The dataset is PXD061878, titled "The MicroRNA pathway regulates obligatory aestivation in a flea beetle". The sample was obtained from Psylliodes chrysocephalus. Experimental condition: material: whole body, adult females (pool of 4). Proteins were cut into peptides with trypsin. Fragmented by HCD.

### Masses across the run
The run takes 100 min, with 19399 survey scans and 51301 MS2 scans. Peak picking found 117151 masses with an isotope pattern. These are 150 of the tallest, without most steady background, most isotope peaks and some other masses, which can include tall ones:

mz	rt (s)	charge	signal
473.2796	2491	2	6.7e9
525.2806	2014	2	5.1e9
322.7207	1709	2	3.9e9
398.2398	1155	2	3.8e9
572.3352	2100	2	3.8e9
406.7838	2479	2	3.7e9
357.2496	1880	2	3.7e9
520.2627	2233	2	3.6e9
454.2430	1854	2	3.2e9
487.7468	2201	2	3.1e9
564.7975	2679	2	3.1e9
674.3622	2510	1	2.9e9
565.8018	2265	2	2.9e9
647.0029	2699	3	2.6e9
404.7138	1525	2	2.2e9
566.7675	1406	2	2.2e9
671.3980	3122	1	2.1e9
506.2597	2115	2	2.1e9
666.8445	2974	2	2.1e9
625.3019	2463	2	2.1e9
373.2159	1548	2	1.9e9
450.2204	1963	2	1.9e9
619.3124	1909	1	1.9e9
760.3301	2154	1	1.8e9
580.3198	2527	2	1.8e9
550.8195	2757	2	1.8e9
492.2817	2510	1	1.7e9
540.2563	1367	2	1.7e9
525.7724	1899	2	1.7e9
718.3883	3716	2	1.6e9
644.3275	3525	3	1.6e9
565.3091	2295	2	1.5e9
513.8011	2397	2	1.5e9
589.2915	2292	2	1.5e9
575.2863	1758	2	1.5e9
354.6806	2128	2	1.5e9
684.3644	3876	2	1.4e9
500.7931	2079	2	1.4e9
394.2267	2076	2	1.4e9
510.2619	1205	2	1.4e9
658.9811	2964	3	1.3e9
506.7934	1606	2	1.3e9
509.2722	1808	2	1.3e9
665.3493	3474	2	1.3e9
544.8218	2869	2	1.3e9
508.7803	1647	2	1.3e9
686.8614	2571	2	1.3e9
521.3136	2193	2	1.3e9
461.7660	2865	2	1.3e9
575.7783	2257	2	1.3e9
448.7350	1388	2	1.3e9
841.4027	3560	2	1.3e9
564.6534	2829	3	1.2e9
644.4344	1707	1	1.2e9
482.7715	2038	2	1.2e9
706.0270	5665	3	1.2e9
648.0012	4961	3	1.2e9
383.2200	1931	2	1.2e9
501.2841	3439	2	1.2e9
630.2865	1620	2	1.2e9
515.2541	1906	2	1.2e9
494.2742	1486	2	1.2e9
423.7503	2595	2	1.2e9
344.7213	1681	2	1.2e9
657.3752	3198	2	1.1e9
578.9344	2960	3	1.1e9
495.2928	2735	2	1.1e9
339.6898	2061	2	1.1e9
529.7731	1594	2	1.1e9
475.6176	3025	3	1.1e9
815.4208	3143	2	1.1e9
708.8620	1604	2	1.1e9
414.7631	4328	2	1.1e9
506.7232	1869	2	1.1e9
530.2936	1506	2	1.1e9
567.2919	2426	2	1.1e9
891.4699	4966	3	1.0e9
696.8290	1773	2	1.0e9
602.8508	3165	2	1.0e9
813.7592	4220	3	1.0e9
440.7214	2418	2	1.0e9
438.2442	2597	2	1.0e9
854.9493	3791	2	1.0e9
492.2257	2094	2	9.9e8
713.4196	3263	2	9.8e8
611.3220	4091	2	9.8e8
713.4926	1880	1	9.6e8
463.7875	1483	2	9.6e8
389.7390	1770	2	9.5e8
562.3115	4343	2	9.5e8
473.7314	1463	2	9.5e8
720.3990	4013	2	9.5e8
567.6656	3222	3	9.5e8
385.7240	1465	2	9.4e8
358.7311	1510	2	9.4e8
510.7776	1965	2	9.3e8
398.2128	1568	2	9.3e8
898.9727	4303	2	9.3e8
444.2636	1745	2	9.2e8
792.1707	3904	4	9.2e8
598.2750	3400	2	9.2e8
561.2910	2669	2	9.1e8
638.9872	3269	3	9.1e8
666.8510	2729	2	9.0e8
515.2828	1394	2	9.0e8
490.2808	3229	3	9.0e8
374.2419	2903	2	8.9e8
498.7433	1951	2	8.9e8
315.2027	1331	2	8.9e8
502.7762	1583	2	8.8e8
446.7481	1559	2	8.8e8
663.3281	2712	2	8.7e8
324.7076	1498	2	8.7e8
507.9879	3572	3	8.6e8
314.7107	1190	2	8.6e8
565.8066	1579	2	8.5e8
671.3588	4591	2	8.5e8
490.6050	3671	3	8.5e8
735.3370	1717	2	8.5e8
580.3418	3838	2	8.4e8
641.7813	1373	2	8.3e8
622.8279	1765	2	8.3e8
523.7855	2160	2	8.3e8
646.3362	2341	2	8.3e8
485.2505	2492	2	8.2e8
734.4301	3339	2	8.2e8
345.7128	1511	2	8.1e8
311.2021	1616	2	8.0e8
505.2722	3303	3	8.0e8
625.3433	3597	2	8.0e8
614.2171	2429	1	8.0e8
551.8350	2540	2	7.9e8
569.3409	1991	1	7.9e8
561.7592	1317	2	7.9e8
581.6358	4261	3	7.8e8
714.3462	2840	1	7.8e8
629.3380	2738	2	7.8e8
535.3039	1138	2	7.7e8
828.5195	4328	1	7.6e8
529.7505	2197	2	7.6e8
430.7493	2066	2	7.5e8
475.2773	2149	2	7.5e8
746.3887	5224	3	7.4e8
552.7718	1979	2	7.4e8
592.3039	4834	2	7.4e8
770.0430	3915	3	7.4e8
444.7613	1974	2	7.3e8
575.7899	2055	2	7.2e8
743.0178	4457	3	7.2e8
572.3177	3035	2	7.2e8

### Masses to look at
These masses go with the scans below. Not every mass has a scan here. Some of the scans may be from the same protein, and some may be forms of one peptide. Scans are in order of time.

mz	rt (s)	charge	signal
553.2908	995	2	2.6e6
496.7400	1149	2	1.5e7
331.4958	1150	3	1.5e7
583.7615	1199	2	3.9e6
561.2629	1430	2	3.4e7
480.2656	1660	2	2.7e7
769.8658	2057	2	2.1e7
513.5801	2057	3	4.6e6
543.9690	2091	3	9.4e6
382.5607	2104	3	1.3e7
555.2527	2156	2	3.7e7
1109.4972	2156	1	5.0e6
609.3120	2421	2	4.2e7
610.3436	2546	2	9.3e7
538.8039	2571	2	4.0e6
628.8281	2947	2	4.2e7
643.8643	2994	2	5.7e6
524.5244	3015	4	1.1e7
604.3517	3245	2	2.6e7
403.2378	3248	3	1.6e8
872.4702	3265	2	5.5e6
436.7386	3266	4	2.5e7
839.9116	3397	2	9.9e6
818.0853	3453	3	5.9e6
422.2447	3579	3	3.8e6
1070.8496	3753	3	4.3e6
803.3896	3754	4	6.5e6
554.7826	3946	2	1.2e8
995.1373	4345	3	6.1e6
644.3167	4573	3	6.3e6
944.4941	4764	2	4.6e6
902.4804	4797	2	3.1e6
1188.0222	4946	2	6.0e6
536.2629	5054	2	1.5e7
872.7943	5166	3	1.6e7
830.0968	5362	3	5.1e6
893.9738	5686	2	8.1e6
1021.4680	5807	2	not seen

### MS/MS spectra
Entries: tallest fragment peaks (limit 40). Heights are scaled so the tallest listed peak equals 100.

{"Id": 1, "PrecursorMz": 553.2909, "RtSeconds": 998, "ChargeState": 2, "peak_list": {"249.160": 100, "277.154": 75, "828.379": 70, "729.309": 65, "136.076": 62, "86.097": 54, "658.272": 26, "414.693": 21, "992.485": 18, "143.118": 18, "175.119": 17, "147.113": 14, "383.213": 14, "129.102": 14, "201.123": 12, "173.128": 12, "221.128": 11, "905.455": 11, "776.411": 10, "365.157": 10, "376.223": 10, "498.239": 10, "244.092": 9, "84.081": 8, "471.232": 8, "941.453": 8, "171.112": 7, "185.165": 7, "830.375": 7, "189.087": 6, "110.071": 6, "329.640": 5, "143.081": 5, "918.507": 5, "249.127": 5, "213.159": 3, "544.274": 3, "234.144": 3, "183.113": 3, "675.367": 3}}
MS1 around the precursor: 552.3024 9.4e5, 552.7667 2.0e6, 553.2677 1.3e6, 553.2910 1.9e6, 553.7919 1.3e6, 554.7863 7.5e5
Fragment annotation: y(1) +K 147.113 | y(2) +S 234.144 | y(6) 675.367 | y(7) +T 776.411 | y(8) +E 905.455 | y(9) +S 992.485 | b(2) +IS 201.123 | y(1)-H2O 129.102 | b(2)-H2O 183.113 | b(9)-H2O 941.453 | a(2) 173.128 | immonium K-NH3 84.081 | immonium L/I 86.097
Sequences that fit:
- ISETAQEISK (confidence 0.99)

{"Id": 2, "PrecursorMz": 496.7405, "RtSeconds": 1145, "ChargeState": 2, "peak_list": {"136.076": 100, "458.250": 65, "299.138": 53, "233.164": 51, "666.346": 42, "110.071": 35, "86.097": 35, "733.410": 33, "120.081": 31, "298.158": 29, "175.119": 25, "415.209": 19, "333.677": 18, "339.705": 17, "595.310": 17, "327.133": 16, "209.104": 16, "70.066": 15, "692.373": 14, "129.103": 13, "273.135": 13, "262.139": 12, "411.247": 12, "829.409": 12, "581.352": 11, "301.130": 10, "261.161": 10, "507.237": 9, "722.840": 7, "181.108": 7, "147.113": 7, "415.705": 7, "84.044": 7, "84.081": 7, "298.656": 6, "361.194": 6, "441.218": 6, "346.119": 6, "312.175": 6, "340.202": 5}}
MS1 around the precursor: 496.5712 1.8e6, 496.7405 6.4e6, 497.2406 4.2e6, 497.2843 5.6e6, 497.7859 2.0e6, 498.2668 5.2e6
Fragment annotation: y(1) +R 175.119 | y(2) +W 361.194 | y(3) +P 458.250 | y(4) +H 595.310 | y(4)++ 298.158 | y(5) +A 666.346 | y(5)++ 333.677 | y(6) +Y 829.409 | y(6)++ 415.209 | b(2) +YY 327.133 | a(2) 299.138 | int(AH-CO) 181.108 | int(AH) 209.104 | immonium P 70.066 | immonium H 110.071 | immonium Y 136.076
Sequences that fit:
- YYAHPWR (confidence 0.99)

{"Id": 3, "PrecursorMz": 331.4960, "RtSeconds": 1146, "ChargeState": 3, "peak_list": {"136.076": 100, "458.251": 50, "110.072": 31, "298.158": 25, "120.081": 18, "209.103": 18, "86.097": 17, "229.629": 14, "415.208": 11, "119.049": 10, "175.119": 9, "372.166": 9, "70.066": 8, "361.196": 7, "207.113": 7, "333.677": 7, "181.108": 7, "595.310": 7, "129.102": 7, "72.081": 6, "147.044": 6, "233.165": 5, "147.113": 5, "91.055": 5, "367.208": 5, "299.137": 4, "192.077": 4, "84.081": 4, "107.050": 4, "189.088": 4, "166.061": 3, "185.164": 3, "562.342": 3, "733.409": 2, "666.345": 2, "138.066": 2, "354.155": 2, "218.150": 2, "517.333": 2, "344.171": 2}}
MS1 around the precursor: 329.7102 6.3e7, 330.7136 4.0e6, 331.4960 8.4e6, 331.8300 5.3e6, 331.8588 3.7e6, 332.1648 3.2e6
Same neutral mass as scan 2, at another charge and at about the same time. Recurring here: scan 2's y(1), y(2), y(3), y(4), y(4)++, y(5), y(5)++ and y(6)++.
Fragment annotation: y(1) +R 175.119 | y(2) +W 361.196 | y(3) +P 458.251 | y(3)++ 229.629 | y(4) +H 595.310 | y(4)++ 298.158 | y(5) +A 666.345 | y(5)++ 333.677 | y(6)++ +Y 415.208 | y(2)-NH3 344.171 | a(2) 299.137 | int(AH-CO) 181.108 | int(AH) 209.103 | int(YAH) 372.166 | immonium P 70.066 | immonium H 110.072 | immonium Y 136.076
Sequences that fit:
- YYAHPWR (confidence 0.99)

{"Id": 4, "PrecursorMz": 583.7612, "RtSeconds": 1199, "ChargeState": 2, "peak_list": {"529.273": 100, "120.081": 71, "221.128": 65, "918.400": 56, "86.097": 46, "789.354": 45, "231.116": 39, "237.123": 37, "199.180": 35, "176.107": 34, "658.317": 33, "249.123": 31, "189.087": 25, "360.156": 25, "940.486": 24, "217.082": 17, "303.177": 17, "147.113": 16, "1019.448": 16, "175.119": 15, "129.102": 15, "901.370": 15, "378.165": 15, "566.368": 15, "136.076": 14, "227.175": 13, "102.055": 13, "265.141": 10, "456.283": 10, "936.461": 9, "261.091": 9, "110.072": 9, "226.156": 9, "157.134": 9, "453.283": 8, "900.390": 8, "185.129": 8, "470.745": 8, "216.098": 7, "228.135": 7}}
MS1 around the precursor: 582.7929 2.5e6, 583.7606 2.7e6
Fragment annotation: y(1) +R 175.119 | y(2) +Q 303.177 | y(4) +PE 529.273 | y(4)++ 265.141 | y(5) +E 658.317 | y(6) +M 789.354 | y(7) +E 918.400 | y(8) +T 1019.448 | b(2) +FT 249.123 | b(3) +E 378.165 | y(7)-H2O 900.390 | y(7)-NH3 901.370 | b(2)-H2O 231.116 | b(3)-H2O 360.156 | a(2) 221.128 | int(EM) 261.091 | immonium E 102.055 | immonium F 120.081
Sequences that fit:
- FTEMEPEQR (confidence 0.99)

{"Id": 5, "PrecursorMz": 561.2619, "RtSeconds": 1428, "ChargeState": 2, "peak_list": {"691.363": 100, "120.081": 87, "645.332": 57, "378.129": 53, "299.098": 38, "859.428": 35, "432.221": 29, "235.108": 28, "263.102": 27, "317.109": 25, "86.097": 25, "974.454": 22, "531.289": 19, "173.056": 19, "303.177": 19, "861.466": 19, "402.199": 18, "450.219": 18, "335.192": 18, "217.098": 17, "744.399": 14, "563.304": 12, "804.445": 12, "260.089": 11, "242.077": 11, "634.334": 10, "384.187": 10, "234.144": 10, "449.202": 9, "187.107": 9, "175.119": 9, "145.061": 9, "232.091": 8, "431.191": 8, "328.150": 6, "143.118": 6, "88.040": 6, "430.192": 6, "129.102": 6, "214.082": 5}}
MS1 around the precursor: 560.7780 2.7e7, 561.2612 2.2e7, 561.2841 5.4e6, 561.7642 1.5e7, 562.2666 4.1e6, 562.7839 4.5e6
Fragment annotation: y(1) +R 175.119 | y(3) +GA 303.177 | y(4) +E 432.221 | y(5) +V 531.289 | y(6) +N 645.332 | y(7) +V 744.399 | y(8) +D 859.428 | y(9) +D 974.454 | b(2) +FD 263.102 | b(3) +D 378.129 | a(2) 235.108 | immonium D 88.040 | immonium F 120.081
Sequences that fit:
- FDDVNVEGAR (confidence 0.90)
Likely co-fragmented peptide: DGSGIGAIDTSK [z=2] - b(2) 173.056 | y(2) 234.144 | b(3) 260.089 | b(4) 317.109 | y(3) 335.192 | b(5) 430.192 | y(4) 450.219 | y(5) 563.304 | y(7) 691.363 | y(8) 804.445 | y(9) 861.466

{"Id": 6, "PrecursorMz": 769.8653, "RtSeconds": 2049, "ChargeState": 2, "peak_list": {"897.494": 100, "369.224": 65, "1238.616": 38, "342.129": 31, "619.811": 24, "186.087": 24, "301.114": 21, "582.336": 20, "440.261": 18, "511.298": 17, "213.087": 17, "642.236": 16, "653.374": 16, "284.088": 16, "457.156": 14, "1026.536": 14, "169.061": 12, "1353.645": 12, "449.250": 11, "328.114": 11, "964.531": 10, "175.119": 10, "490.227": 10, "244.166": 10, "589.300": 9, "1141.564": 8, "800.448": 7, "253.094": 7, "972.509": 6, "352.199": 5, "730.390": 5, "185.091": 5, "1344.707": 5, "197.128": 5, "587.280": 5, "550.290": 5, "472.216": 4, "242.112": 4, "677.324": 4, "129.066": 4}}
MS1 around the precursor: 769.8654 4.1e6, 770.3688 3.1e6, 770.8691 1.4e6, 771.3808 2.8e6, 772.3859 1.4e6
Fragment annotation: y(1) +R 175.119 | y(3) +PP 369.224 | y(4) +A 440.261 | y(5) +A 511.298 | y(6) +A 582.336 | y(7) +A 653.374 | y(8) +F 800.448 | y(9) +P 897.494 | y(9)++ 449.250 | y(10) +E 1026.536 | y(11) +D 1141.564 | y(12) +P 1238.616 | y(12)++ 619.811 | y(13) +D 1353.645 | y(13)++ 677.324 | b(2) +GQ 186.087 | b(3) +D 301.114 | b(6) +PDE 642.236 | y(3)-NH3 352.199 | b(2)-NH3 169.061 | b(3)-NH3 284.088 | int(DP-CO) 185.091 | int(DP) 213.087 | int(DPD) 328.114 | int(PDE) 342.129 | int(DPDE) 457.156
Sequences that fit:
- GQDPDEPFAAAAPPR (confidence 0.99)

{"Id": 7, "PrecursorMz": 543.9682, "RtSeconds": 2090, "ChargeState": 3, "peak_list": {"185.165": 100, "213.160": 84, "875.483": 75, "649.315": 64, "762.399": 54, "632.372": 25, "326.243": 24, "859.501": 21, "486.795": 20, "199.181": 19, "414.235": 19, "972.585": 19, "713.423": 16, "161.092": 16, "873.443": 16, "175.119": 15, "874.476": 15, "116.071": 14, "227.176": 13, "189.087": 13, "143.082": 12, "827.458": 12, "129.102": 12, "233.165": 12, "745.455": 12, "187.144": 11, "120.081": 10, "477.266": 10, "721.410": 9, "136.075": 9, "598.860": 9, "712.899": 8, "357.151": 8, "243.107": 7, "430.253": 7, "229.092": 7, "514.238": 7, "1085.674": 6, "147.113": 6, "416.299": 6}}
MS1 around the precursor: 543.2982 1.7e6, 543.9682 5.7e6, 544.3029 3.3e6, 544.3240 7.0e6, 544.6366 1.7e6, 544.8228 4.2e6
Fragment annotation: y(1) +R 175.119 | y(3) +LK 416.299 | y(5) +SE 632.372 | y(6) +L 745.455 | y(7) +N 859.501 | y(7)++ 430.253 | y(8) +L 972.585 | y(8)++ 486.795 | y(9) +I 1085.674 | y(12)++ +NNQ 721.410 | b(2) +ST 189.087 | y(10)-NH3++ 598.860 | y(12)-NH3++ 712.899 | a(2) 161.092 | int(NNQ) 357.151
Sequences that fit:
- STNNQILNLSELKR (confidence 0.99)

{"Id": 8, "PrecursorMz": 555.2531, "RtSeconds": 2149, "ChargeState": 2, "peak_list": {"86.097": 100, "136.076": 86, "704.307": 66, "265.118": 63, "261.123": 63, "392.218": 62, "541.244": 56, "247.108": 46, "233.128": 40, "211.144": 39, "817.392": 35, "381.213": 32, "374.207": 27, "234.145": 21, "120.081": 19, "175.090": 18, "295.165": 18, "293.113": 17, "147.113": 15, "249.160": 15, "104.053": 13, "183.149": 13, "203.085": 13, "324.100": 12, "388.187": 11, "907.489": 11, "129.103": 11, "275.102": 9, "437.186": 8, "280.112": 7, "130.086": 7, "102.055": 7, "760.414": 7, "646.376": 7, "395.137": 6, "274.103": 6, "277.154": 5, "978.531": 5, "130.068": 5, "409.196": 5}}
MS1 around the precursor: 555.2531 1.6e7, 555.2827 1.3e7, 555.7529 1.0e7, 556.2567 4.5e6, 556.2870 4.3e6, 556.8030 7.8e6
Fragment annotation: y(1) +K 147.113 | y(2) +S 234.145 | y(3) +F 381.213 | y(4) +C(cam) 541.244 | y(5) +Y 704.307 | y(6) +L 817.392 | y(6)++ 409.196 | b(2) +EY 293.113 | y(1)-H2O 129.103 | y(1)-NH3 130.086 | b(2)-H2O 275.102 | b(3)-H2O 388.187 | a(1) 102.055 | a(2) 265.118 | int(YL-CO) 249.160 | int(YL) 277.154 | int(YC(cam)) 324.100 | int(C(cam)FS) 395.137 | int(LYC(cam)) 437.186 | immonium L/I 86.097 | immonium F 120.081 | immonium Y 136.076
Sequences that fit:
- EYLYC(cam)FSK (confidence 0.99)

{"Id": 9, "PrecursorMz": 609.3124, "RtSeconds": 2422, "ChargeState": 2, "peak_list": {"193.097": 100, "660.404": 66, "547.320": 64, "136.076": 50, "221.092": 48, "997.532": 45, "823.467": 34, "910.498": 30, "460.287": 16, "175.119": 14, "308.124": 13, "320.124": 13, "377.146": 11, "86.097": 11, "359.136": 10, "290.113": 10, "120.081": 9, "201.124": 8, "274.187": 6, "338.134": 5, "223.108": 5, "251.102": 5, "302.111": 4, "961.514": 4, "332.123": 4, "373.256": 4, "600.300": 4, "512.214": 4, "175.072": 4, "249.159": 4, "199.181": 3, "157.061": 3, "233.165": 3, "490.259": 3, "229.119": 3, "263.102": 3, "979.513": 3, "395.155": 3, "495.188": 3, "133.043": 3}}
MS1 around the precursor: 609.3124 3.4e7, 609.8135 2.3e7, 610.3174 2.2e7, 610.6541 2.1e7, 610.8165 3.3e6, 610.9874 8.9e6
Fragment annotation: y(1) +R 175.119 | y(2) +V 274.187 | y(3) +V 373.256 | y(4) +S 460.287 | y(5) +S 547.320 | y(6) +L 660.404 | y(7) +Y 823.467 | y(8) +S 910.498 | y(9) +S 997.532 | b(2) +GY 221.092 | b(3) +S 308.124 | b(4) +S 395.155 | y(9)-H2O 979.513 | y(9)-H2O++ 490.259 | b(3)-H2O 290.113 | b(4)-H2O 377.146 | a(2) 193.097 | p-H2O++ 600.300 | int(SS-H2O) 157.061 | int(SS) 175.072 | int(LS) 201.124 | int(YS-CO) 223.108 | int(YS) 251.102 | int(YSS-H2O) 320.124 | int(YSS) 338.134 | immonium L/I 86.097 | immonium Y 136.076
Sequences that fit:
- GYSSYLSSVVR (confidence 0.99)

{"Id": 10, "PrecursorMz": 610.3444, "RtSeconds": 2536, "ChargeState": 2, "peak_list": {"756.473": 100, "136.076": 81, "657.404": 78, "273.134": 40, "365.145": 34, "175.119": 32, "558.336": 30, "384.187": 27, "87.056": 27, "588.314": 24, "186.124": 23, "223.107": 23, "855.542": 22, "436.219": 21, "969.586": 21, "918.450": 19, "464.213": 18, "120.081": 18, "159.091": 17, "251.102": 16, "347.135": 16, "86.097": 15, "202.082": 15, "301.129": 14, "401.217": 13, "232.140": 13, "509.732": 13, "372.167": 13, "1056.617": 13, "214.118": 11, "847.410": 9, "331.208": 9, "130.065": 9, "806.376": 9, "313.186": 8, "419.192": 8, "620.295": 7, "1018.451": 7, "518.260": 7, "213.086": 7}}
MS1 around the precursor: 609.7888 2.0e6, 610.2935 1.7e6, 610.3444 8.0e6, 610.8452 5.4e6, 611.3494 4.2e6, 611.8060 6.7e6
Fragment annotation: y(1) +R 175.119 | y(2) +G 232.140 | y(3) +V 331.208 | y(5) +NL 558.336 | y(6) +V 657.404 | y(7) +V 756.473 | y(8) +V 855.542 | y(9) +N 969.586 | y(10) +S 1056.617 | b(2) +YS 251.102 | b(3) +N 365.145 | b(4) +V 464.213 | b(3)-H2O 347.135 | a(2) 223.107 | a(4) 436.219 | int(NV-CO) 186.124 | int(SN) 202.082 | int(NV) 214.118 | int(NVV) 313.186 | immonium L/I 86.097 | immonium N 87.056 | immonium Y 136.076
Sequences that fit:
- YSNVVVNLVGR (confidence 0.99)

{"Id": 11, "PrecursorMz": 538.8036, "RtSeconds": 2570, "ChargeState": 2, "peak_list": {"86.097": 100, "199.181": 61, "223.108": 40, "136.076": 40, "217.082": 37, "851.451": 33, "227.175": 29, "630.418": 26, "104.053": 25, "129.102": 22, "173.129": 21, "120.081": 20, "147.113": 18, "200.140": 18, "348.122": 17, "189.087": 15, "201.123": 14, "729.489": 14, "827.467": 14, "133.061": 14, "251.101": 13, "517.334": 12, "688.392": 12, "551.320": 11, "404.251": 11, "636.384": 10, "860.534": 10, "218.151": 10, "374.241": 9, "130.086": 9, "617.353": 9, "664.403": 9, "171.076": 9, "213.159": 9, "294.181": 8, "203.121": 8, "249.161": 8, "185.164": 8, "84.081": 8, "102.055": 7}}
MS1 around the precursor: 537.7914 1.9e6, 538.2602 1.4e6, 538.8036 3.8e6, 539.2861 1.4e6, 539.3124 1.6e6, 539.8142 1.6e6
Fragment annotation: y(1) +K 147.113 | y(2) +A 218.151 | y(4) +SV 404.251 | y(5) +I 517.334 | y(6) +I 630.418 | y(7) +V 729.489 | y(8) +M 860.534 | b(2) +TD 217.082 | b(3) +M 348.122 | y(1)-H2O 129.102 | y(1)-NH3 130.086 | y(2)-H2O 200.140 | y(2)-NH3 201.123 | a(2) 189.087 | int(VI-CO) 185.164 | int(II-CO) 199.181 | int(VI) 213.159 | int(II) 227.175 | immonium K-NH3 84.081 | immonium L/I 86.097 | immonium M 104.053
Sequences that fit:
- TDMVIISVAK (confidence 0.99)

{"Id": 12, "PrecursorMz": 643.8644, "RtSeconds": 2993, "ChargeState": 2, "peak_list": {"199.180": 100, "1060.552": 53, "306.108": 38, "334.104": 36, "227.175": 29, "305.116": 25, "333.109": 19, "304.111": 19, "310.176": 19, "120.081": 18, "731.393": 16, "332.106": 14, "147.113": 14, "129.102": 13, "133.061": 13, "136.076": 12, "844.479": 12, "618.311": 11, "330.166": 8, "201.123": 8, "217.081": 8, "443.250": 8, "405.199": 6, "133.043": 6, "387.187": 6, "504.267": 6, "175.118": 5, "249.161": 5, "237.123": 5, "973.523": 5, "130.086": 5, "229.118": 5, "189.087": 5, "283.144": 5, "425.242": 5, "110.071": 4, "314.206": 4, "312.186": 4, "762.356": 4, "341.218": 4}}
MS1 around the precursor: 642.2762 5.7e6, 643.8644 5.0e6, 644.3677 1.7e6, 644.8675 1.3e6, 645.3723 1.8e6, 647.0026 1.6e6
Fragment annotation: y(1) +K 147.113 | y(3) +EE 405.199 | y(4) +V 504.267 | y(5) +N 618.311 | y(6) +L 731.393 | y(7) +I 844.479 | y(8) +E 973.523 | y(9) +S 1060.552 | b(2) +LI 227.175 | b(3) +S 314.206 | b(4) +E 443.250 | y(1)-H2O 129.102 | y(1)-NH3 130.086 | y(3)-H2O 387.187 | b(4)-H2O 425.242 | a(2) 199.180 | int(SE-CO) 189.087 | int(IS) 201.123 | int(SE) 217.081 | int(VE) 229.118 | int(ISE) 330.166 | int(ILN) 341.218
Sequences that fit:
- LISEILNVEEK (confidence 0.99)

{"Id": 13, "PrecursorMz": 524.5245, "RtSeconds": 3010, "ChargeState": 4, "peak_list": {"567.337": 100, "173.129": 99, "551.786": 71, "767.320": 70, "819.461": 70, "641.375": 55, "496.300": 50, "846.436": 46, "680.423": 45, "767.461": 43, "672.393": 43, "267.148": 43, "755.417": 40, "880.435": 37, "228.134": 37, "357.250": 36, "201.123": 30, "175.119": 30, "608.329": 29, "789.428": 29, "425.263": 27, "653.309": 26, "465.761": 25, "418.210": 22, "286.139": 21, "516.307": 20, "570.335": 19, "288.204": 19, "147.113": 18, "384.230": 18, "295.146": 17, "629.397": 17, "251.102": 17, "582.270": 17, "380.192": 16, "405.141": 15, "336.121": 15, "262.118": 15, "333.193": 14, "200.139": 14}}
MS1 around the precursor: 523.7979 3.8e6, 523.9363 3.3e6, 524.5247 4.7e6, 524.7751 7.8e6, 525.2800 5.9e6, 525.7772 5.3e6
Fragment annotation: y(1) +R 175.119 | y(2) +I 288.204 | y(3) +H 425.263 | y(4) +A 496.300 | y(5) +A 567.337 | y(6) +L 680.423 | y(7) +S 767.461 | y(7)++ 384.230 | y(8)++ +Y 465.761 | y(10)++ +GD 551.786 | y(11)++ +L 608.329 | b(3) +LEH 380.192 | b(5) +MA 582.270 | b(6) +A 653.309 | b(8) +NI 880.435 | int(SL-CO) 173.129 | int(NI-CO) 200.139 | int(SL) 201.123 | int(NI) 228.134 | int(YS) 251.102 | int(LGD) 286.139 | int(GDY) 336.121
Sequences that fit:
- LEHMAANILGDYSLAAHIR (confidence 0.99)

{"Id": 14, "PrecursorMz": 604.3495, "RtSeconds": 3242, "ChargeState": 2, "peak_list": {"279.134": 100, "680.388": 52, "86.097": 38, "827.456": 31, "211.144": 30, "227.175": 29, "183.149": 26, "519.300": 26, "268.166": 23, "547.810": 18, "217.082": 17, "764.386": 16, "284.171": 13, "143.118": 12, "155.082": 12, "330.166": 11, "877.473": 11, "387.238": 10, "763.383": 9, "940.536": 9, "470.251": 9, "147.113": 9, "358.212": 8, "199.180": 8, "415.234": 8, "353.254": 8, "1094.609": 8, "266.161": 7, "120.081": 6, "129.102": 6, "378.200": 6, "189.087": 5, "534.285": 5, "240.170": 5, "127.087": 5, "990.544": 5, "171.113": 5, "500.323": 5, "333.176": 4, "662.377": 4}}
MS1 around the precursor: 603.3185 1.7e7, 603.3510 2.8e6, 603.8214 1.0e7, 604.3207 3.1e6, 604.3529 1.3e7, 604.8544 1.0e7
Fragment annotation: y(1) +K 147.113 | y(2) +H 284.171 | y(3) +W 470.251 | y(5) +PL 680.388 | y(6) +F 827.456 | y(7) +L 940.536 | y(8)++ +P 519.300 | y(9) +G 1094.609 | y(9)++ 547.810 | b(2) +IG 171.113 | b(3) +P 268.166 | y(1)-H2O 129.102 | y(2)-H2O 266.161 | a(2) 143.118 | a(3) 240.170 | int(GP-CO) 127.087 | int(GP) 155.082 | int(PL-CO) 183.149 | int(PL) 211.144 | int(PLF) 358.212 | int(GPLF) 415.234 | int(PLWH) 534.285 | immonium L/I 86.097 | immonium F 120.081
Sequences that fit:
- IGPLFPLWHK (confidence 0.90)

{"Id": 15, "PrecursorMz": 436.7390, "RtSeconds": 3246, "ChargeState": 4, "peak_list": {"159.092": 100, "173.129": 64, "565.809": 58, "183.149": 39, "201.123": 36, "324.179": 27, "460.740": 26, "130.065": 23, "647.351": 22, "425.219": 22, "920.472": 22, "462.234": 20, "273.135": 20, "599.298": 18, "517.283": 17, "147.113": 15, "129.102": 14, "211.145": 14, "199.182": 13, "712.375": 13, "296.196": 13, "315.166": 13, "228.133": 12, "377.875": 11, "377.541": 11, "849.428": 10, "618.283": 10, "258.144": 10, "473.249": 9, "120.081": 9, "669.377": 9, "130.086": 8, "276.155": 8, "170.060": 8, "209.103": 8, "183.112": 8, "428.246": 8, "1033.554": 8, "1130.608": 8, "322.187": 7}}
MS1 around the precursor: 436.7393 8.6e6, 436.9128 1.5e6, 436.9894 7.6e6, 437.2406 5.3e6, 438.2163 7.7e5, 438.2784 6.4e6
Fragment annotation: y(1) +K 147.113 | y(2) +E 276.155 | y(3) +W 462.234 | y(4) +H 599.298 | y(5) +L 712.375 | y(6) +H 849.428 | y(6)++ 425.219 | y(7) +A 920.472 | y(7)++ 460.740 | y(8) +I 1033.554 | y(8)++ 517.283 | y(9) +P 1130.608 | y(9)++ 565.809 | y(9)+++ 377.541 | b(2) +LS 201.123 | b(4) +LN 428.246 | y(1)-H2O 129.102 | y(1)-NH3 130.086 | y(2)-H2O 258.144 | b(2)-H2O 183.112 | b(3)-H2O 296.196 | a(2) 173.129 | int(PI-CO) 183.149 | int(AH) 209.103 | int(PI) 211.145 | int(LN) 228.133 | int(SLN) 315.166 | int(IAH) 322.187 | int(PIAHLH) 669.377 | immonium W 159.092 | y(9)+++ isotope 377.875
Sequences that fit:
- LSLNWPIAHLHWEK (confidence 0.99)

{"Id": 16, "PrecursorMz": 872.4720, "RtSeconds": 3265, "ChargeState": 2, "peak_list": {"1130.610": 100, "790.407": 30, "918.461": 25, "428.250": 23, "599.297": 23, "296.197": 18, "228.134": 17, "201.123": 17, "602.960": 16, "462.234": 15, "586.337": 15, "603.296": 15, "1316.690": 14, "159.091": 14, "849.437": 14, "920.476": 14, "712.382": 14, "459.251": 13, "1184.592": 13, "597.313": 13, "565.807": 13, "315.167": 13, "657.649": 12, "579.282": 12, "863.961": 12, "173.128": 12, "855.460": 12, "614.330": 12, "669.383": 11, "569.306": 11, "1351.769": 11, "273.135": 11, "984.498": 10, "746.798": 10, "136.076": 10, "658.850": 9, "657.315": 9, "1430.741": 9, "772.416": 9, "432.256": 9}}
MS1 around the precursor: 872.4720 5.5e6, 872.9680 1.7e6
Same neutral mass as scan 15, at another charge and at about the same time. The peaks in common include that scan's b(4), y(3), y(4), y(5), y(6), y(7), y(9) and y(9)++.
Fragment annotation: y(3) +WEK 462.234 | y(4) +H 599.297 | y(5) +L 712.382 | y(6) +H 849.437 | y(7) +A 920.476 | y(9) +PI 1130.610 | y(9)++ 565.807 | y(10) +W 1316.690 | y(10)++ 658.850 | y(11) +N 1430.741 | y(12)++ +L 772.416 | b(2) +LS 201.123 | b(4) +LN 428.250 | b(5) +W 614.330 | b(3)-H2O 296.197 | b(13)-H2O++ 790.407 | a(2) 173.128 | a(5) 586.337 | p-NH3++ 863.961 | int(LN) 228.134 | int(SLN) 315.167 | int(PIAHLH) 669.383 | immonium W 159.091
Sequences that fit:
- LSLNWPIAHLHWEK (confidence 0.99)

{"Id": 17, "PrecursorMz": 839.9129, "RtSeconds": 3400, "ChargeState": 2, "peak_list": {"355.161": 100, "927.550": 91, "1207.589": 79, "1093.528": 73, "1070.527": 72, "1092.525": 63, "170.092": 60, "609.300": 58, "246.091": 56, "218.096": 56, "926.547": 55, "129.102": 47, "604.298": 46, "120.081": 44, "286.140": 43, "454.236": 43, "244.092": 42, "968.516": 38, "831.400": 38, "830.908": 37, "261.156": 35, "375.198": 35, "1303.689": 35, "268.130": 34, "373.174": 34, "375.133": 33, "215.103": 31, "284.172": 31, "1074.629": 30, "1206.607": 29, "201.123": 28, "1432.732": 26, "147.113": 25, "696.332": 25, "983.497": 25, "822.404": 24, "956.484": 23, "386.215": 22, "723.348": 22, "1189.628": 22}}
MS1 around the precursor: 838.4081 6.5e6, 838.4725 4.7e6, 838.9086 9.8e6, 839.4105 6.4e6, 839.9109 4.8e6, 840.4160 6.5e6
Fragment annotation: y(1) +K 147.113 | y(2) +N 261.156 | y(3) +N 375.198 | y(6) +NSF 723.348 | y(8) +FL 983.497 | y(10) +HS 1207.589 | y(10)++ 604.298 | b(2) +(ac)-AT 215.103 | b(3) +A 286.140 | b(4) +S 373.174 | b(6) +VH 609.300 | b(7) +S 696.332 | b(9) +FL 956.484 | b(10) +N 1070.527 | y(1)-H2O 129.102 | b(3)-H2O 268.130 | b(4)-H2O 355.161 | p-H2O++ 830.908 | p-NH3++ 831.400 | immonium F 120.081
Sequences that fit:
- (ac)-ATASVHSFLNSFNNK (confidence 0.99)

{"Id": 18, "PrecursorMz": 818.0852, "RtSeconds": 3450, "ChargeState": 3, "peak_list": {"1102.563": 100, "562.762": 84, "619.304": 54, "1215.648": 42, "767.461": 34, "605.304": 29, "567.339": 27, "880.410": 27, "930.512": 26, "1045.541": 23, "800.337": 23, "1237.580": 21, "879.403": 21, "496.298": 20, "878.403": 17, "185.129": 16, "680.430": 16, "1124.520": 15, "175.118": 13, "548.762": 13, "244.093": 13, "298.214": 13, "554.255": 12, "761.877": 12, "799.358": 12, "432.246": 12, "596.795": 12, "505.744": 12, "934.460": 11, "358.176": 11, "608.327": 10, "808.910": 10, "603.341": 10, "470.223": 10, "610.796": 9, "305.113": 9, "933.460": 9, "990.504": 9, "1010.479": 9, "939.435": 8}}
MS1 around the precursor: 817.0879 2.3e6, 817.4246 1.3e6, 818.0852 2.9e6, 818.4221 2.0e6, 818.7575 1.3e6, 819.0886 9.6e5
Against scan 13, the neutral mass is about 357.16 Da heavier. The peaks in common include that scan's y(1), y(4), y(5), y(6), y(7) and y(11)++. Shifted by that mass: that scan's b(5) to 939.435 (b(8) here), b(6) to 1010.479 (b(9) here), b(8) to 1237.580 (b(11) here).
Fragment annotation: y(1) +R 175.118 | y(4) +AHI 496.298 | y(5) +A 567.339 | y(6) +L 680.430 | y(7) +S 767.461 | y(8) +Y 930.512 | y(9) +D 1045.541 | y(10) +G 1102.563 | y(11) +L 1215.648 | y(11)++ 608.327 | b(3) +NDK 358.176 | b(8) 939.435 | b(8)++ 470.223 | b(9) +A 1010.479 | b(9)++ 505.744 | b(10) +N 1124.520 | b(10)++ 562.762 | b(11) +I 1237.580 | b(11)++ 619.304 | b(14)++ +LGD 761.877 | b(10)-NH3++ 554.255 | b(11)-NH3++ 610.796 | b(16)-NH3++ 878.403 | b(17)-H2O++ 934.460 | int(LA) 185.129
Sequences that fit:
- NDKLEHMAANILGDYSLAAHIR (confidence 0.99)

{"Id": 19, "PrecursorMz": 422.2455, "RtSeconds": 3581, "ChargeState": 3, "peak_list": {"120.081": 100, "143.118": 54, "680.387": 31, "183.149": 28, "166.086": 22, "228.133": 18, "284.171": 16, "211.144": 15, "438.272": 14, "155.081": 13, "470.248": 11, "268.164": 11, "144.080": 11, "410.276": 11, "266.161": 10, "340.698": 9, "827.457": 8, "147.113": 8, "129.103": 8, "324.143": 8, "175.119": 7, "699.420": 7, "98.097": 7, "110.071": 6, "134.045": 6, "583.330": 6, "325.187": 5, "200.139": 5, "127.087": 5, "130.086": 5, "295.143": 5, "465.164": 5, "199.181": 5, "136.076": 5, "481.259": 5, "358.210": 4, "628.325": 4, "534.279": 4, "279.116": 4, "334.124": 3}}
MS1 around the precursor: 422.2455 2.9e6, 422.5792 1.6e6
Against scan 14, the neutral mass is about 57.03 Da heavier. Shared peaks include scan 14's y(1), y(2), y(3), y(5) and y(6). Shifted by that mass: scan 14's b(3) to 325.187.
Fragment annotation: y(1) +K 147.113 | y(2) +H 284.171 | y(3) +W 470.248 | y(4) +L 583.330 | y(5) +P 680.387 | y(5)++ 340.698 | y(6) +F 827.457 | b(2) +(cam)-IG 228.133 | b(3) +P 325.187 | b(4) +L 438.272 | y(1)-H2O 129.103 | y(1)-NH3 130.086 | y(2)-H2O 266.161 | a(1) 143.118 | a(2) 200.139 | a(4) 410.276 | int(GP-CO) 127.087 | int(GP) 155.081 | int(PL-CO) 183.149 | int(PL) 211.144 | int(GPL) 268.164 | int(WH) 324.143 | int(PLF) 358.210 | int(PLWH) 534.279 | immonium H 110.071 | immonium F 120.081
Sequences that fit:
- (cam)-IGPLFPLWHK (confidence 0.70)

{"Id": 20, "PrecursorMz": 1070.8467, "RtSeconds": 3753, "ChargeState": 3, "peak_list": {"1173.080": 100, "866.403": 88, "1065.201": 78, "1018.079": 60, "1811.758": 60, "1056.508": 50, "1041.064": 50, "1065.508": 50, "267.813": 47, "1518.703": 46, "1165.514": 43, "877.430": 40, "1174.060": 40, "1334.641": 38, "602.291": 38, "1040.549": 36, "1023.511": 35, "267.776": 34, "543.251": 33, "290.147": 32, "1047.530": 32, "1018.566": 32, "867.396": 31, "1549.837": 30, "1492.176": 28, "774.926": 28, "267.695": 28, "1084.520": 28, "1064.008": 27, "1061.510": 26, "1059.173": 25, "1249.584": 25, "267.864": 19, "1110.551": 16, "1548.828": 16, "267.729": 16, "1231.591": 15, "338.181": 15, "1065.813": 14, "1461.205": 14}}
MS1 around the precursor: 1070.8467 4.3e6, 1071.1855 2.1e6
Fragment annotation: y(2) +DR 290.147 | y(7) 866.403 | y(10) +PSD 1165.514 | y(15)++ 877.430 | y(18)++ +FPE 1064.008 | y(21)++ +LEE 1249.584 | y(23)++ +AV 1334.641 | y(26)++ +GEE 1492.176 | b(5) 543.251 | b(10) 1084.520 | b(11) +F 1231.591 | b(18)++ 1023.511 | b(21)++ +PSD 1173.080 | b(26)++ 1461.205 | b(27)++ +D 1518.703
Sequences that fit:
- ARGEEAVLEEFPEATIFRPSDVYGQEDR (confidence 0.90)

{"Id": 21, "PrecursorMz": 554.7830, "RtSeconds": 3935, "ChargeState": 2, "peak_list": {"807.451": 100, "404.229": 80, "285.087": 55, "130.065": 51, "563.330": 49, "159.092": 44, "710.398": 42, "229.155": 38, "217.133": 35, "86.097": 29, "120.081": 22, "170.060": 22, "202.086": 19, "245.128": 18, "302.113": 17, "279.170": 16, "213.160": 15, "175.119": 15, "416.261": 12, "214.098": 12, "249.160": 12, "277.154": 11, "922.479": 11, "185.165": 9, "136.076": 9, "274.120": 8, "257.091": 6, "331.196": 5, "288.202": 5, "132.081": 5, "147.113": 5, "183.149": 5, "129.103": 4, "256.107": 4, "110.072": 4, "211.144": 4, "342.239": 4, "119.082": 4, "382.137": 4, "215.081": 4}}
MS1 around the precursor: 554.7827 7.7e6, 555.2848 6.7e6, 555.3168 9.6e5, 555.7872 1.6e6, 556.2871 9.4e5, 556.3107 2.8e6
Fragment annotation: y(1) +R 175.119 | y(2) +L 288.202 | y(3) +Q 416.261 | y(4) +F 563.330 | y(5) +F 710.398 | y(6) +P 807.451 | y(6)++ 404.229 | y(7) +D 922.479 | b(2) +WD 302.113 | a(2) 274.120 | int(PF-CO) 217.133 | int(PF) 245.128 | immonium L/I 86.097 | immonium F 120.081 | immonium W 159.092
Sequences that fit:
- WDPFFQLR (confidence 0.99)

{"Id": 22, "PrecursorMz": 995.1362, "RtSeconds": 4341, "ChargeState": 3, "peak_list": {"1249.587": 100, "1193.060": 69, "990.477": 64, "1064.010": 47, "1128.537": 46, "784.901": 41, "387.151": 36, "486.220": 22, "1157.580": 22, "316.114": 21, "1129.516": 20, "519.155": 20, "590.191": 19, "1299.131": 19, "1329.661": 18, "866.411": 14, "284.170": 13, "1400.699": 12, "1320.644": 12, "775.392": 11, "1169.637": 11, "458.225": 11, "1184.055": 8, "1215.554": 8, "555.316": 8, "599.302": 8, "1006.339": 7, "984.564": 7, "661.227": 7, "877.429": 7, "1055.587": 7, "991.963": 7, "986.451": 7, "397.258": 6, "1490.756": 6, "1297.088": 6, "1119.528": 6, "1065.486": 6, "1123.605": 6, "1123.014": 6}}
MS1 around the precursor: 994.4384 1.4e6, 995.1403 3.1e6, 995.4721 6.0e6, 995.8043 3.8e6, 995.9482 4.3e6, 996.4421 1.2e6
Relative to scan 20, this peptide measures about 227.13 Da lighter. Shared peaks include that scan's y(15)++, y(18)++ and y(21)++. Moved by the same mass: scan 20's b(5) to 316.114 (b(3) here).
Fragment annotation: y(15)++ 877.429 | y(17)++ +PE 990.477 | y(18)++ +F 1064.010 | y(19)++ +E 1128.537 | y(20)++ +E 1193.060 | y(21)++ +L 1249.587 | y(22)++ +V 1299.131 | b(3) +GEE 316.114 | b(4) +A 387.151 | b(5) +V 486.220 | b(6) +L 599.302 | y(19)-H2O++ 1119.528 | y(20)-H2O++ 1184.055 | b(9)-H2O 986.451 | a(5) 458.225
Sequences that fit:
- GEEAVLEEFPEATIFRPSDVYGQEDR (confidence 0.90)
Likely co-fragmented peptide: AIAELGIYPAVDPLDSTSR [z=2] - b(6) 555.316 | y(7) 775.392 | y(11) 1157.580 | y(12) 1320.644 | y(14) 1490.756

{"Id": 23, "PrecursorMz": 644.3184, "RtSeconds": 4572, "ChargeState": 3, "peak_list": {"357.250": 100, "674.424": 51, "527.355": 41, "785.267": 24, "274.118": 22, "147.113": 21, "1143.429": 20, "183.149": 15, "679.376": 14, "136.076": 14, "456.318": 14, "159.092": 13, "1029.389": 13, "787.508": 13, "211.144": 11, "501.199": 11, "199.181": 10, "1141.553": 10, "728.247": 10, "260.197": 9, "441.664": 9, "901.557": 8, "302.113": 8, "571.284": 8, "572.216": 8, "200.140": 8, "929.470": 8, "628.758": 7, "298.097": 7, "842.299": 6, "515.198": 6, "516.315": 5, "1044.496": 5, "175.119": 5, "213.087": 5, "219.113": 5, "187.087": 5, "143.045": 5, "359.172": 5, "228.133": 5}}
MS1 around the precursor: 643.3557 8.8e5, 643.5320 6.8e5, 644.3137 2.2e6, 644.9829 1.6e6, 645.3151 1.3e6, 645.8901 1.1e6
Fragment annotation: y(1) +K 147.113 | y(2) +I 260.197 | y(3) +P 357.250 | y(4) +V 456.318 | y(5) +A 527.355 | y(6) +F 674.424 | y(7) +L 787.508 | y(8) +N 901.557 | b(2) +DW 302.113 | b(5) +C(cam)HE 728.247 | b(6) +G 785.267 | b(7)++ +P 441.664 | b(8) +F 1029.389 | b(8)++ 515.198 | b(9) +N 1143.429 | b(9)++ 572.216 | b(10)++ +L 628.758 | a(2) 274.118 | int(PI-CO) 183.149 | int(NL-CO) 200.140 | int(PI) 211.144 | int(FA) 219.113 | int(NL) 228.133 | int(C(cam)H) 298.097 | int(PFN) 359.172 | immonium W 159.092
Sequences that fit:
- DWC(cam)HEGPFNLFAVPIK at M+1 (confidence 0.99)

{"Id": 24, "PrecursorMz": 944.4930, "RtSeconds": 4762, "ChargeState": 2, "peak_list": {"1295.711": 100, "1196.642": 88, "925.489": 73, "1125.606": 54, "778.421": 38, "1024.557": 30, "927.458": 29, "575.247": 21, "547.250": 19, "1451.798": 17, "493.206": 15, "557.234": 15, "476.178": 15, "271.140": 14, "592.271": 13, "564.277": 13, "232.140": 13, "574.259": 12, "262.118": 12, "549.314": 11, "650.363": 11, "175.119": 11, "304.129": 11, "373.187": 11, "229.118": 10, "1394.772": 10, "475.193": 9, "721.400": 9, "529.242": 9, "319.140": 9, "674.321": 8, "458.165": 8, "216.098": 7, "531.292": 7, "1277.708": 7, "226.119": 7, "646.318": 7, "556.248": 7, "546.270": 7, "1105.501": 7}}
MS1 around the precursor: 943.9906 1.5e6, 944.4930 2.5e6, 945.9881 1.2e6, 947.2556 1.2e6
Fragment annotation: y(1) +R 175.119 | y(2) +G 232.140 | y(5) +GFI 549.314 | y(6) +T 650.363 | y(7) +A 721.400 | y(8) +G 778.421 | y(9) +F 925.489 | y(10) +V 1024.557 | y(11) +T 1125.606 | y(12) +A 1196.642 | y(13) +V 1295.711 | y(14) +V 1394.772 | y(15) +G 1451.798 | b(5) 493.206 | b(6) +V 592.271 | y(13)-H2O 1277.708 | b(3)-H2O 304.129 | b(5)-H2O 475.193 | b(5)-NH3 476.178 | b(6)-H2O 574.259 | b(6)-NH3 575.247 | b(7)-NH3 674.321 | a(6) 564.277 | int(FN) 262.118 | int(NGV) 271.140 | int(FNG) 319.140
Sequences that fit:
- SSFNGVVATVFGATGFIGR at M+1 (confidence 0.99)

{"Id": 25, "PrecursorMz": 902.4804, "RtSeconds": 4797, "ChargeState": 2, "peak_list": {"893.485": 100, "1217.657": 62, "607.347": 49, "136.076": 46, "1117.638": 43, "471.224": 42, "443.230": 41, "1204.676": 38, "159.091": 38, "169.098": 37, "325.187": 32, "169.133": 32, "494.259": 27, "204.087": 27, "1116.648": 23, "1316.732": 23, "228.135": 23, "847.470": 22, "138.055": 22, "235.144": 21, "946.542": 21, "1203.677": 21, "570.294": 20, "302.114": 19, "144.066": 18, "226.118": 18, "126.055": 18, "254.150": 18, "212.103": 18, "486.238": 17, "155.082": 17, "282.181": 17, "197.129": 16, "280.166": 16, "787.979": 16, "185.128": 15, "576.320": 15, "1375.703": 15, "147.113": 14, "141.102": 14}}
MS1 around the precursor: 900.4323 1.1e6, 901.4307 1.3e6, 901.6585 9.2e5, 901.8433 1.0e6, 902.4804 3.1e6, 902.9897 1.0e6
Fragment annotation: y(1) +K 147.113 | y(5) 576.320 | y(8) +TGI 847.470 | y(9) +V 946.542 | y(12) +GDV 1217.657 | y(13) +V 1316.732 | b(2) +QP 226.118 | b(3) +V 325.187 | b(4)-NH3 471.224 | b(5)-NH3 570.294 | p-H2O++ 893.485 | immonium Y 136.076
Sequences that fit:
- QPVYVGDVVTGIMNAIK (confidence 0.90)

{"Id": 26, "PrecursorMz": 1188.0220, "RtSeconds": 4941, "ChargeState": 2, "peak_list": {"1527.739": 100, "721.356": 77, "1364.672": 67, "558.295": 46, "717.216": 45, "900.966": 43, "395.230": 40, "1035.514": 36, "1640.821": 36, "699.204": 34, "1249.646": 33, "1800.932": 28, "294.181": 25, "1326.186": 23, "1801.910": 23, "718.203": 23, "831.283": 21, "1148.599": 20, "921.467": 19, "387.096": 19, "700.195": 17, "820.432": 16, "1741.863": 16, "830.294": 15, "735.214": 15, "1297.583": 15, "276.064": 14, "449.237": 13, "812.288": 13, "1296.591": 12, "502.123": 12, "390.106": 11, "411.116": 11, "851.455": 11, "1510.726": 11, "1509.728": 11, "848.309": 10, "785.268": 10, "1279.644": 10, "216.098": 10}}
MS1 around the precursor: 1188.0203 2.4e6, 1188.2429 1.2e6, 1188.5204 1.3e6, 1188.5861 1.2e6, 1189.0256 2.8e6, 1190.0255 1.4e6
Fragment annotation: y(2) +FK 294.181 | y(3) +T 395.230 | y(4) +Y 558.295 | y(5) +Y 721.356 | y(6) +V 820.432 | y(7) +T 921.467 | y(8) +N 1035.514 | y(9) +L 1148.599 | y(10) +T 1249.646 | y(11) +D 1364.672 | y(12) +Y 1527.739 | y(13) +L 1640.821 | y(14) +T 1741.863 | b(7) 848.309 | y(12)-H2O 1509.728 | b(3)-H2O 387.096 | b(4)-H2O 502.123 | b(6)-H2O 717.216 | b(6)-NH3 718.203 | b(7)-H2O 830.294 | b(7)-NH3 831.283 | int(NT) 216.098 | int(DC(cam)) 276.064 | int(C(cam)DN) 390.106 | y(12)-H2O isotope 1510.726
Sequences that fit:
- EDC(cam)DNTLYDTLNTVYYTFK (confidence 0.99)

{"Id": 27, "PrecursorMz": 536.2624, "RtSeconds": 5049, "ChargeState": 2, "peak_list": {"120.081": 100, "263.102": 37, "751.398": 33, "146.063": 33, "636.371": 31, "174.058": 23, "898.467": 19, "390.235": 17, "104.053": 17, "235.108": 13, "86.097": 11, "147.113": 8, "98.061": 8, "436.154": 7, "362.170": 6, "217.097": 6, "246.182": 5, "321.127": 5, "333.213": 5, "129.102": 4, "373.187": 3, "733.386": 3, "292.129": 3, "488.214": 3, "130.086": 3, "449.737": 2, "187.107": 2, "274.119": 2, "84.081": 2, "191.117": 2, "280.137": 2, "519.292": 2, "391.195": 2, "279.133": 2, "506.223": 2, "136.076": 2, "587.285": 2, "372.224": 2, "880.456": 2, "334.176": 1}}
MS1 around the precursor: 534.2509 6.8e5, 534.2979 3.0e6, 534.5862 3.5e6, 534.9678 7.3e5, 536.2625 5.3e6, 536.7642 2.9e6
Fragment annotation: y(1) +K 147.113 | y(2) +V 246.182 | y(3) +S 333.213 | y(4) +G 390.235 | y(6) +VF 636.371 | y(7) +D 751.398 | y(8) +F 898.467 | y(8)++ 449.737 | b(1) +(ac)-M 174.058 | b(2) +F 321.127 | b(3) +D 436.154 | y(1)-H2O 129.102 | y(1)-NH3 130.086 | y(4)-H2O 372.224 | y(4)-NH3++ 187.107 | y(5)-H2O 519.292 | y(7)-H2O 733.386 | y(8)-H2O 880.456 | a(1) 146.063 | int(FD-CO) 235.108 | int(FD) 263.102 | int(FGS-H2O) 274.119 | int(FGS) 292.129 | int(FDV) 362.170 | int(VFGS) 391.195 | immonium K-NH3 84.081 | immonium M 104.053 | immonium F 120.081
Sequences that fit:
- (ac)-MFDVFGSVK (confidence 0.99)

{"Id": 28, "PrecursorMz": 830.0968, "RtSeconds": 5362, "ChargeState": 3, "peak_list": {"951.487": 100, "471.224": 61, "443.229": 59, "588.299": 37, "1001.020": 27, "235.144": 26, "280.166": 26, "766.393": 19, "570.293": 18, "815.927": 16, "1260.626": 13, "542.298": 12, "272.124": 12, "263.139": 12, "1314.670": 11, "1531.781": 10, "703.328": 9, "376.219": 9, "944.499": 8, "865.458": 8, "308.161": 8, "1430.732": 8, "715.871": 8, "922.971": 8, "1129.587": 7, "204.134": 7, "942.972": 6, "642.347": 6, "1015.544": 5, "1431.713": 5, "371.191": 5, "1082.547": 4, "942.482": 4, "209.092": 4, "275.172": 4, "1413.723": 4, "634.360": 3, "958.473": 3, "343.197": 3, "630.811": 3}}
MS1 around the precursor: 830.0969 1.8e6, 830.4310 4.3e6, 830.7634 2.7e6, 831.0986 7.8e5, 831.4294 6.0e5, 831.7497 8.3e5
Fragment annotation: y(2) +GK 204.134 | y(3) +A 275.172 | y(4) +T 376.219 | y(6) +PD 588.299 | y(7) +D 703.328 | y(9) +IK 944.499 | y(10) +A 1015.544 | y(11) +N 1129.587 | y(12) +M 1260.626 | y(12)++ 630.811 | y(14) +GI 1430.732 | y(14)++ 715.871 | y(15) +T 1531.781 | y(15)++ 766.393 | y(16)++ +V 815.927 | y(17)++ +V 865.458 | y(18)++ +D 922.971 | y(19)++ +G 951.487 | y(20)++ +V 1001.020 | y(21)++ +Y 1082.547 | y(19)-NH3++ 942.972 | b(2)-NH3 209.092 | b(3)-NH3 308.161 | b(4)-NH3 471.224 | b(5)-NH3 570.293 | b(18)-NH3++ 942.482 | int(VY-CO) 235.144 | int(VY) 263.139 | int(VGD) 272.124 | int(VGDV) 371.191
Sequences that fit:
- QPVYVGDVVTGIMNAIKDPDTAGK (confidence 0.99)

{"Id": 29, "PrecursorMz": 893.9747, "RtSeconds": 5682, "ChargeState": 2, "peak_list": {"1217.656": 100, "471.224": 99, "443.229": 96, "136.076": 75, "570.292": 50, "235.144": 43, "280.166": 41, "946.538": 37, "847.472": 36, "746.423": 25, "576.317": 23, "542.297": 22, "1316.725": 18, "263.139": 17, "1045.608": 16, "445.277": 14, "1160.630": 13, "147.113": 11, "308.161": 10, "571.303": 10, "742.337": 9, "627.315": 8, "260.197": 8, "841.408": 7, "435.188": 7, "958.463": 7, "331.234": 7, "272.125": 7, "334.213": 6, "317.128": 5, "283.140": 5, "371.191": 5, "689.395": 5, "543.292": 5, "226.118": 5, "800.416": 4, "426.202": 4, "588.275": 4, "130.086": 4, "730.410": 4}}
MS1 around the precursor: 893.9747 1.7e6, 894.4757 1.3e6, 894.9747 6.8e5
Compared with scan 25, this peptide measures about 17.01 Da lighter. The peaks in common include that scan's y(1), y(5), y(8), y(9), y(12) and y(13).
Fragment annotation: y(1) +K 147.113 | y(2) +I 260.197 | y(3) +A 331.234 | y(4) +N 445.277 | y(5) +M 576.317 | y(6) +I 689.395 | y(7) +G 746.423 | y(8) +T 847.472 | y(9) +V 946.538 | y(10) +V 1045.608 | y(11) +D 1160.630 | y(12) +G 1217.656 | y(13) +V 1316.725 | b(3) +(pyro)-QPV 308.161 | b(4) +Y 471.224 | b(5) +V 570.292 | b(6) +G 627.315 | b(7) +D 742.337 | b(8) +V 841.408 | y(1)-NH3 130.086 | a(3) 280.166 | a(4) 443.229 | a(5) 542.297 | int(VY-CO) 235.144 | int(VY) 263.139 | int(VGD) 272.125 | int(MNA) 317.128 | int(VGDV) 371.191 | int(YVGD) 435.188 | immonium Y 136.076
Sequences that fit:
- (pyro)-QPVYVGDVVTGIMNAIK (confidence 0.99)

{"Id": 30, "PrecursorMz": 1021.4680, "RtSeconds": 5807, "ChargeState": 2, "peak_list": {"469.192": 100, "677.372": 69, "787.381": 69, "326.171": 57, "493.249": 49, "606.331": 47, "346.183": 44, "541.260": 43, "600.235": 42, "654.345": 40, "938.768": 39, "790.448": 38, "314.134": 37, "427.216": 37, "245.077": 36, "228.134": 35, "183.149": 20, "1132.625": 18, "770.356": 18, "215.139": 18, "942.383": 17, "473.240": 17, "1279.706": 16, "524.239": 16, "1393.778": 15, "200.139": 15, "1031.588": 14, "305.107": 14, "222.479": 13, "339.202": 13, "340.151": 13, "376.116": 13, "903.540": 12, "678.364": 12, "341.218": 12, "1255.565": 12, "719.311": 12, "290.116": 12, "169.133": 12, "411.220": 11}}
Fragment annotation: none
Sequences that fit: unknown

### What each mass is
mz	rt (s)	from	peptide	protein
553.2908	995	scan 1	ISETAQEISK	Mitochondrial import inner membrane translocase subunit TIM44 (A0A9P0CDF3)
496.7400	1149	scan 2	YYAHPWR	NADH dehydrogenase [ubiquinone] 1 alpha subcomplex subunit 9, mitochondrial (A0A9P0GI26)
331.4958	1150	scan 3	YYAHPWR	NADH dehydrogenase [ubiquinone] 1 alpha subcomplex subunit 9, mitochondrial (A0A9P0GI26)
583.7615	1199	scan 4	FTEMEPEQR	Innexin (A0A9P0CX72)
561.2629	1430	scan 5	FDDVNVEGAR	NADH dehydrogenase [ubiquinone] 1 alpha subcomplex subunit 9, mitochondrial (A0A9P0GI26)
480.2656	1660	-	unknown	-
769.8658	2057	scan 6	GQDPDEPFAAAAPPR	NADH dehydrogenase [ubiquinone] 1 alpha subcomplex subunit 9, mitochondrial (A0A9P0GI26)
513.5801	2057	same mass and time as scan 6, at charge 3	GQDPDEPFAAAAPPR	NADH dehydrogenase [ubiquinone] 1 alpha subcomplex subunit 9, mitochondrial (A0A9P0GI26)
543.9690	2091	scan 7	STNNQILNLSELKR	NADH dehydrogenase [ubiquinone] 1 alpha subcomplex subunit 9, mitochondrial (A0A9P0GI26)
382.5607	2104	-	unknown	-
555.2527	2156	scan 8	EYLYC(cam)FSK	Uncharacterized protein (A0A9P0GAI8)
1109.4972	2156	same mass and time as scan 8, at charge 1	EYLYC(cam)FSK	Uncharacterized protein (A0A9P0GAI8)
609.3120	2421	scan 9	GYSSYLSSVVR	Uncharacterized protein (A0A9P0GAI8)
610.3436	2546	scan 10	YSNVVVNLVGR	NADH dehydrogenase [ubiquinone] 1 alpha subcomplex subunit 9, mitochondrial (A0A9P0GI26)
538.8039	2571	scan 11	TDMVIISVAK	Calcyclin-binding protein (A0A9P0CZI3)
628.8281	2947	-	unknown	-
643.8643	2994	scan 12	LISEILNVEEK	Calcyclin-binding protein (A0A9P0CZI3)
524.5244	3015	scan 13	LEHMAANILGDYSLAAHIR	Uncharacterized protein (A0A9P0GAI8)
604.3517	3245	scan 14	IGPLFPLWHK	NADH dehydrogenase [ubiquinone] 1 alpha subcomplex subunit 9, mitochondrial (A0A9P0GI26)
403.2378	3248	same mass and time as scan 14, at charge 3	IGPLFPLWHK	NADH dehydrogenase [ubiquinone] 1 alpha subcomplex subunit 9, mitochondrial (A0A9P0GI26)
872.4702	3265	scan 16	LSLNWPIAHLHWEK	NADH dehydrogenase [ubiquinone] 1 alpha subcomplex subunit 9, mitochondrial (A0A9P0GI26)
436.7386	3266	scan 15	LSLNWPIAHLHWEK	NADH dehydrogenase [ubiquinone] 1 alpha subcomplex subunit 9, mitochondrial (A0A9P0GI26)
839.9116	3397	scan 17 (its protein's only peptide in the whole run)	(ac)-ATASVHSFLNSFNNK	Bax inhibitor 1 (A0A9P0G8X5) (rests on one peptide)
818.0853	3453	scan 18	NDKLEHMAANILGDYSLAAHIR	Uncharacterized protein (A0A9P0GAI8)
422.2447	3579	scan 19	(cam)-IGPLFPLWHK (uncertain)	NADH dehydrogenase [ubiquinone] 1 alpha subcomplex subunit 9, mitochondrial (A0A9P0GI26), if the peptide is right
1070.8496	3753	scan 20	ARGEEAVLEEFPEATIFRPSDVYGQEDR	NADH dehydrogenase [ubiquinone] 1 alpha subcomplex subunit 9, mitochondrial (A0A9P0GI26)
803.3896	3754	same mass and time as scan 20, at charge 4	ARGEEAVLEEFPEATIFRPSDVYGQEDR	NADH dehydrogenase [ubiquinone] 1 alpha subcomplex subunit 9, mitochondrial (A0A9P0GI26)
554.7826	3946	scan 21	WDPFFQLR	NADH dehydrogenase [ubiquinone] 1 alpha subcomplex subunit 9, mitochondrial (A0A9P0GI26)
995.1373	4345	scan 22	GEEAVLEEFPEATIFRPSDVYGQEDR	NADH dehydrogenase [ubiquinone] 1 alpha subcomplex subunit 9, mitochondrial (A0A9P0GI26)
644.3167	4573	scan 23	DWC(cam)HEGPFNLFAVPIK at M+1	Mitochondrial import inner membrane translocase subunit TIM44 (A0A9P0CDF3)
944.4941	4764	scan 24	SSFNGVVATVFGATGFIGR at M+1	NADH dehydrogenase [ubiquinone] 1 alpha subcomplex subunit 9, mitochondrial (A0A9P0GI26)
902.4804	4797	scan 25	QPVYVGDVVTGIMNAIK	NADH dehydrogenase [ubiquinone] 1 alpha subcomplex subunit 9, mitochondrial (A0A9P0GI26)
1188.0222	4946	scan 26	EDC(cam)DNTLYDTLNTVYYTFK	Uncharacterized protein (A0A9P0GAI8)
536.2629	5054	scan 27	(ac)-MFDVFGSVK	Innexin (A0A9P0CX72)
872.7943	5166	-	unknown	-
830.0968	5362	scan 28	QPVYVGDVVTGIMNAIKDPDTAGK	NADH dehydrogenase [ubiquinone] 1 alpha subcomplex subunit 9, mitochondrial (A0A9P0GI26)
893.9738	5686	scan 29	(pyro)-QPVYVGDVVTGIMNAIK	NADH dehydrogenase [ubiquinone] 1 alpha subcomplex subunit 9, mitochondrial (A0A9P0GI26)
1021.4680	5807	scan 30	unknown	-

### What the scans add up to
- Scans 1 and 23: 2 peptides of Mitochondrial import inner membrane translocase subunit TIM44 (PSYICH_LOCUS384, A0A9P0CDF3). These scans cover residues 129-138 and 304-319 of its 415 residues.
- Scans 2, 3, 5, 6, 7, 10, 14, 15, 16, 20, 21, 22, 24, 25, 28 and 29: 13 peptides of NADH dehydrogenase [ubiquinone] 1 alpha subcomplex subunit 9, mitochondrial (PSYICH_LOCUS11014, A0A9P0GI26). These scans cover residues 30-43, 49-67, 122-132, 141-150, 193-220, 224-230, 232-241, 248-271, 309-316, 323-336 and 381-395 of its 399 residues. Scan 19 may belong here too.
- Scans 4 and 27: 2 peptides of Innexin (PSYICH_LOCUS11364, A0A9P0CX72). These scans cover residues 1-9 and 216-224 of its 359 residues.
- Scans 8, 9, 13, 18 and 26: 5 peptides of Uncharacterized protein (PSYICH_LOCUS7784, A0A9P0GAI8). These scans cover residues 29-39, 68-75 and 88-128 of its 162 residues.
- Scans 11 and 12: 2 peptides of Calcyclin-binding protein (PSYICH_LOCUS6473, A0A9P0CZI3). These scans cover residues 37-47 and 149-158 of its 231 residues.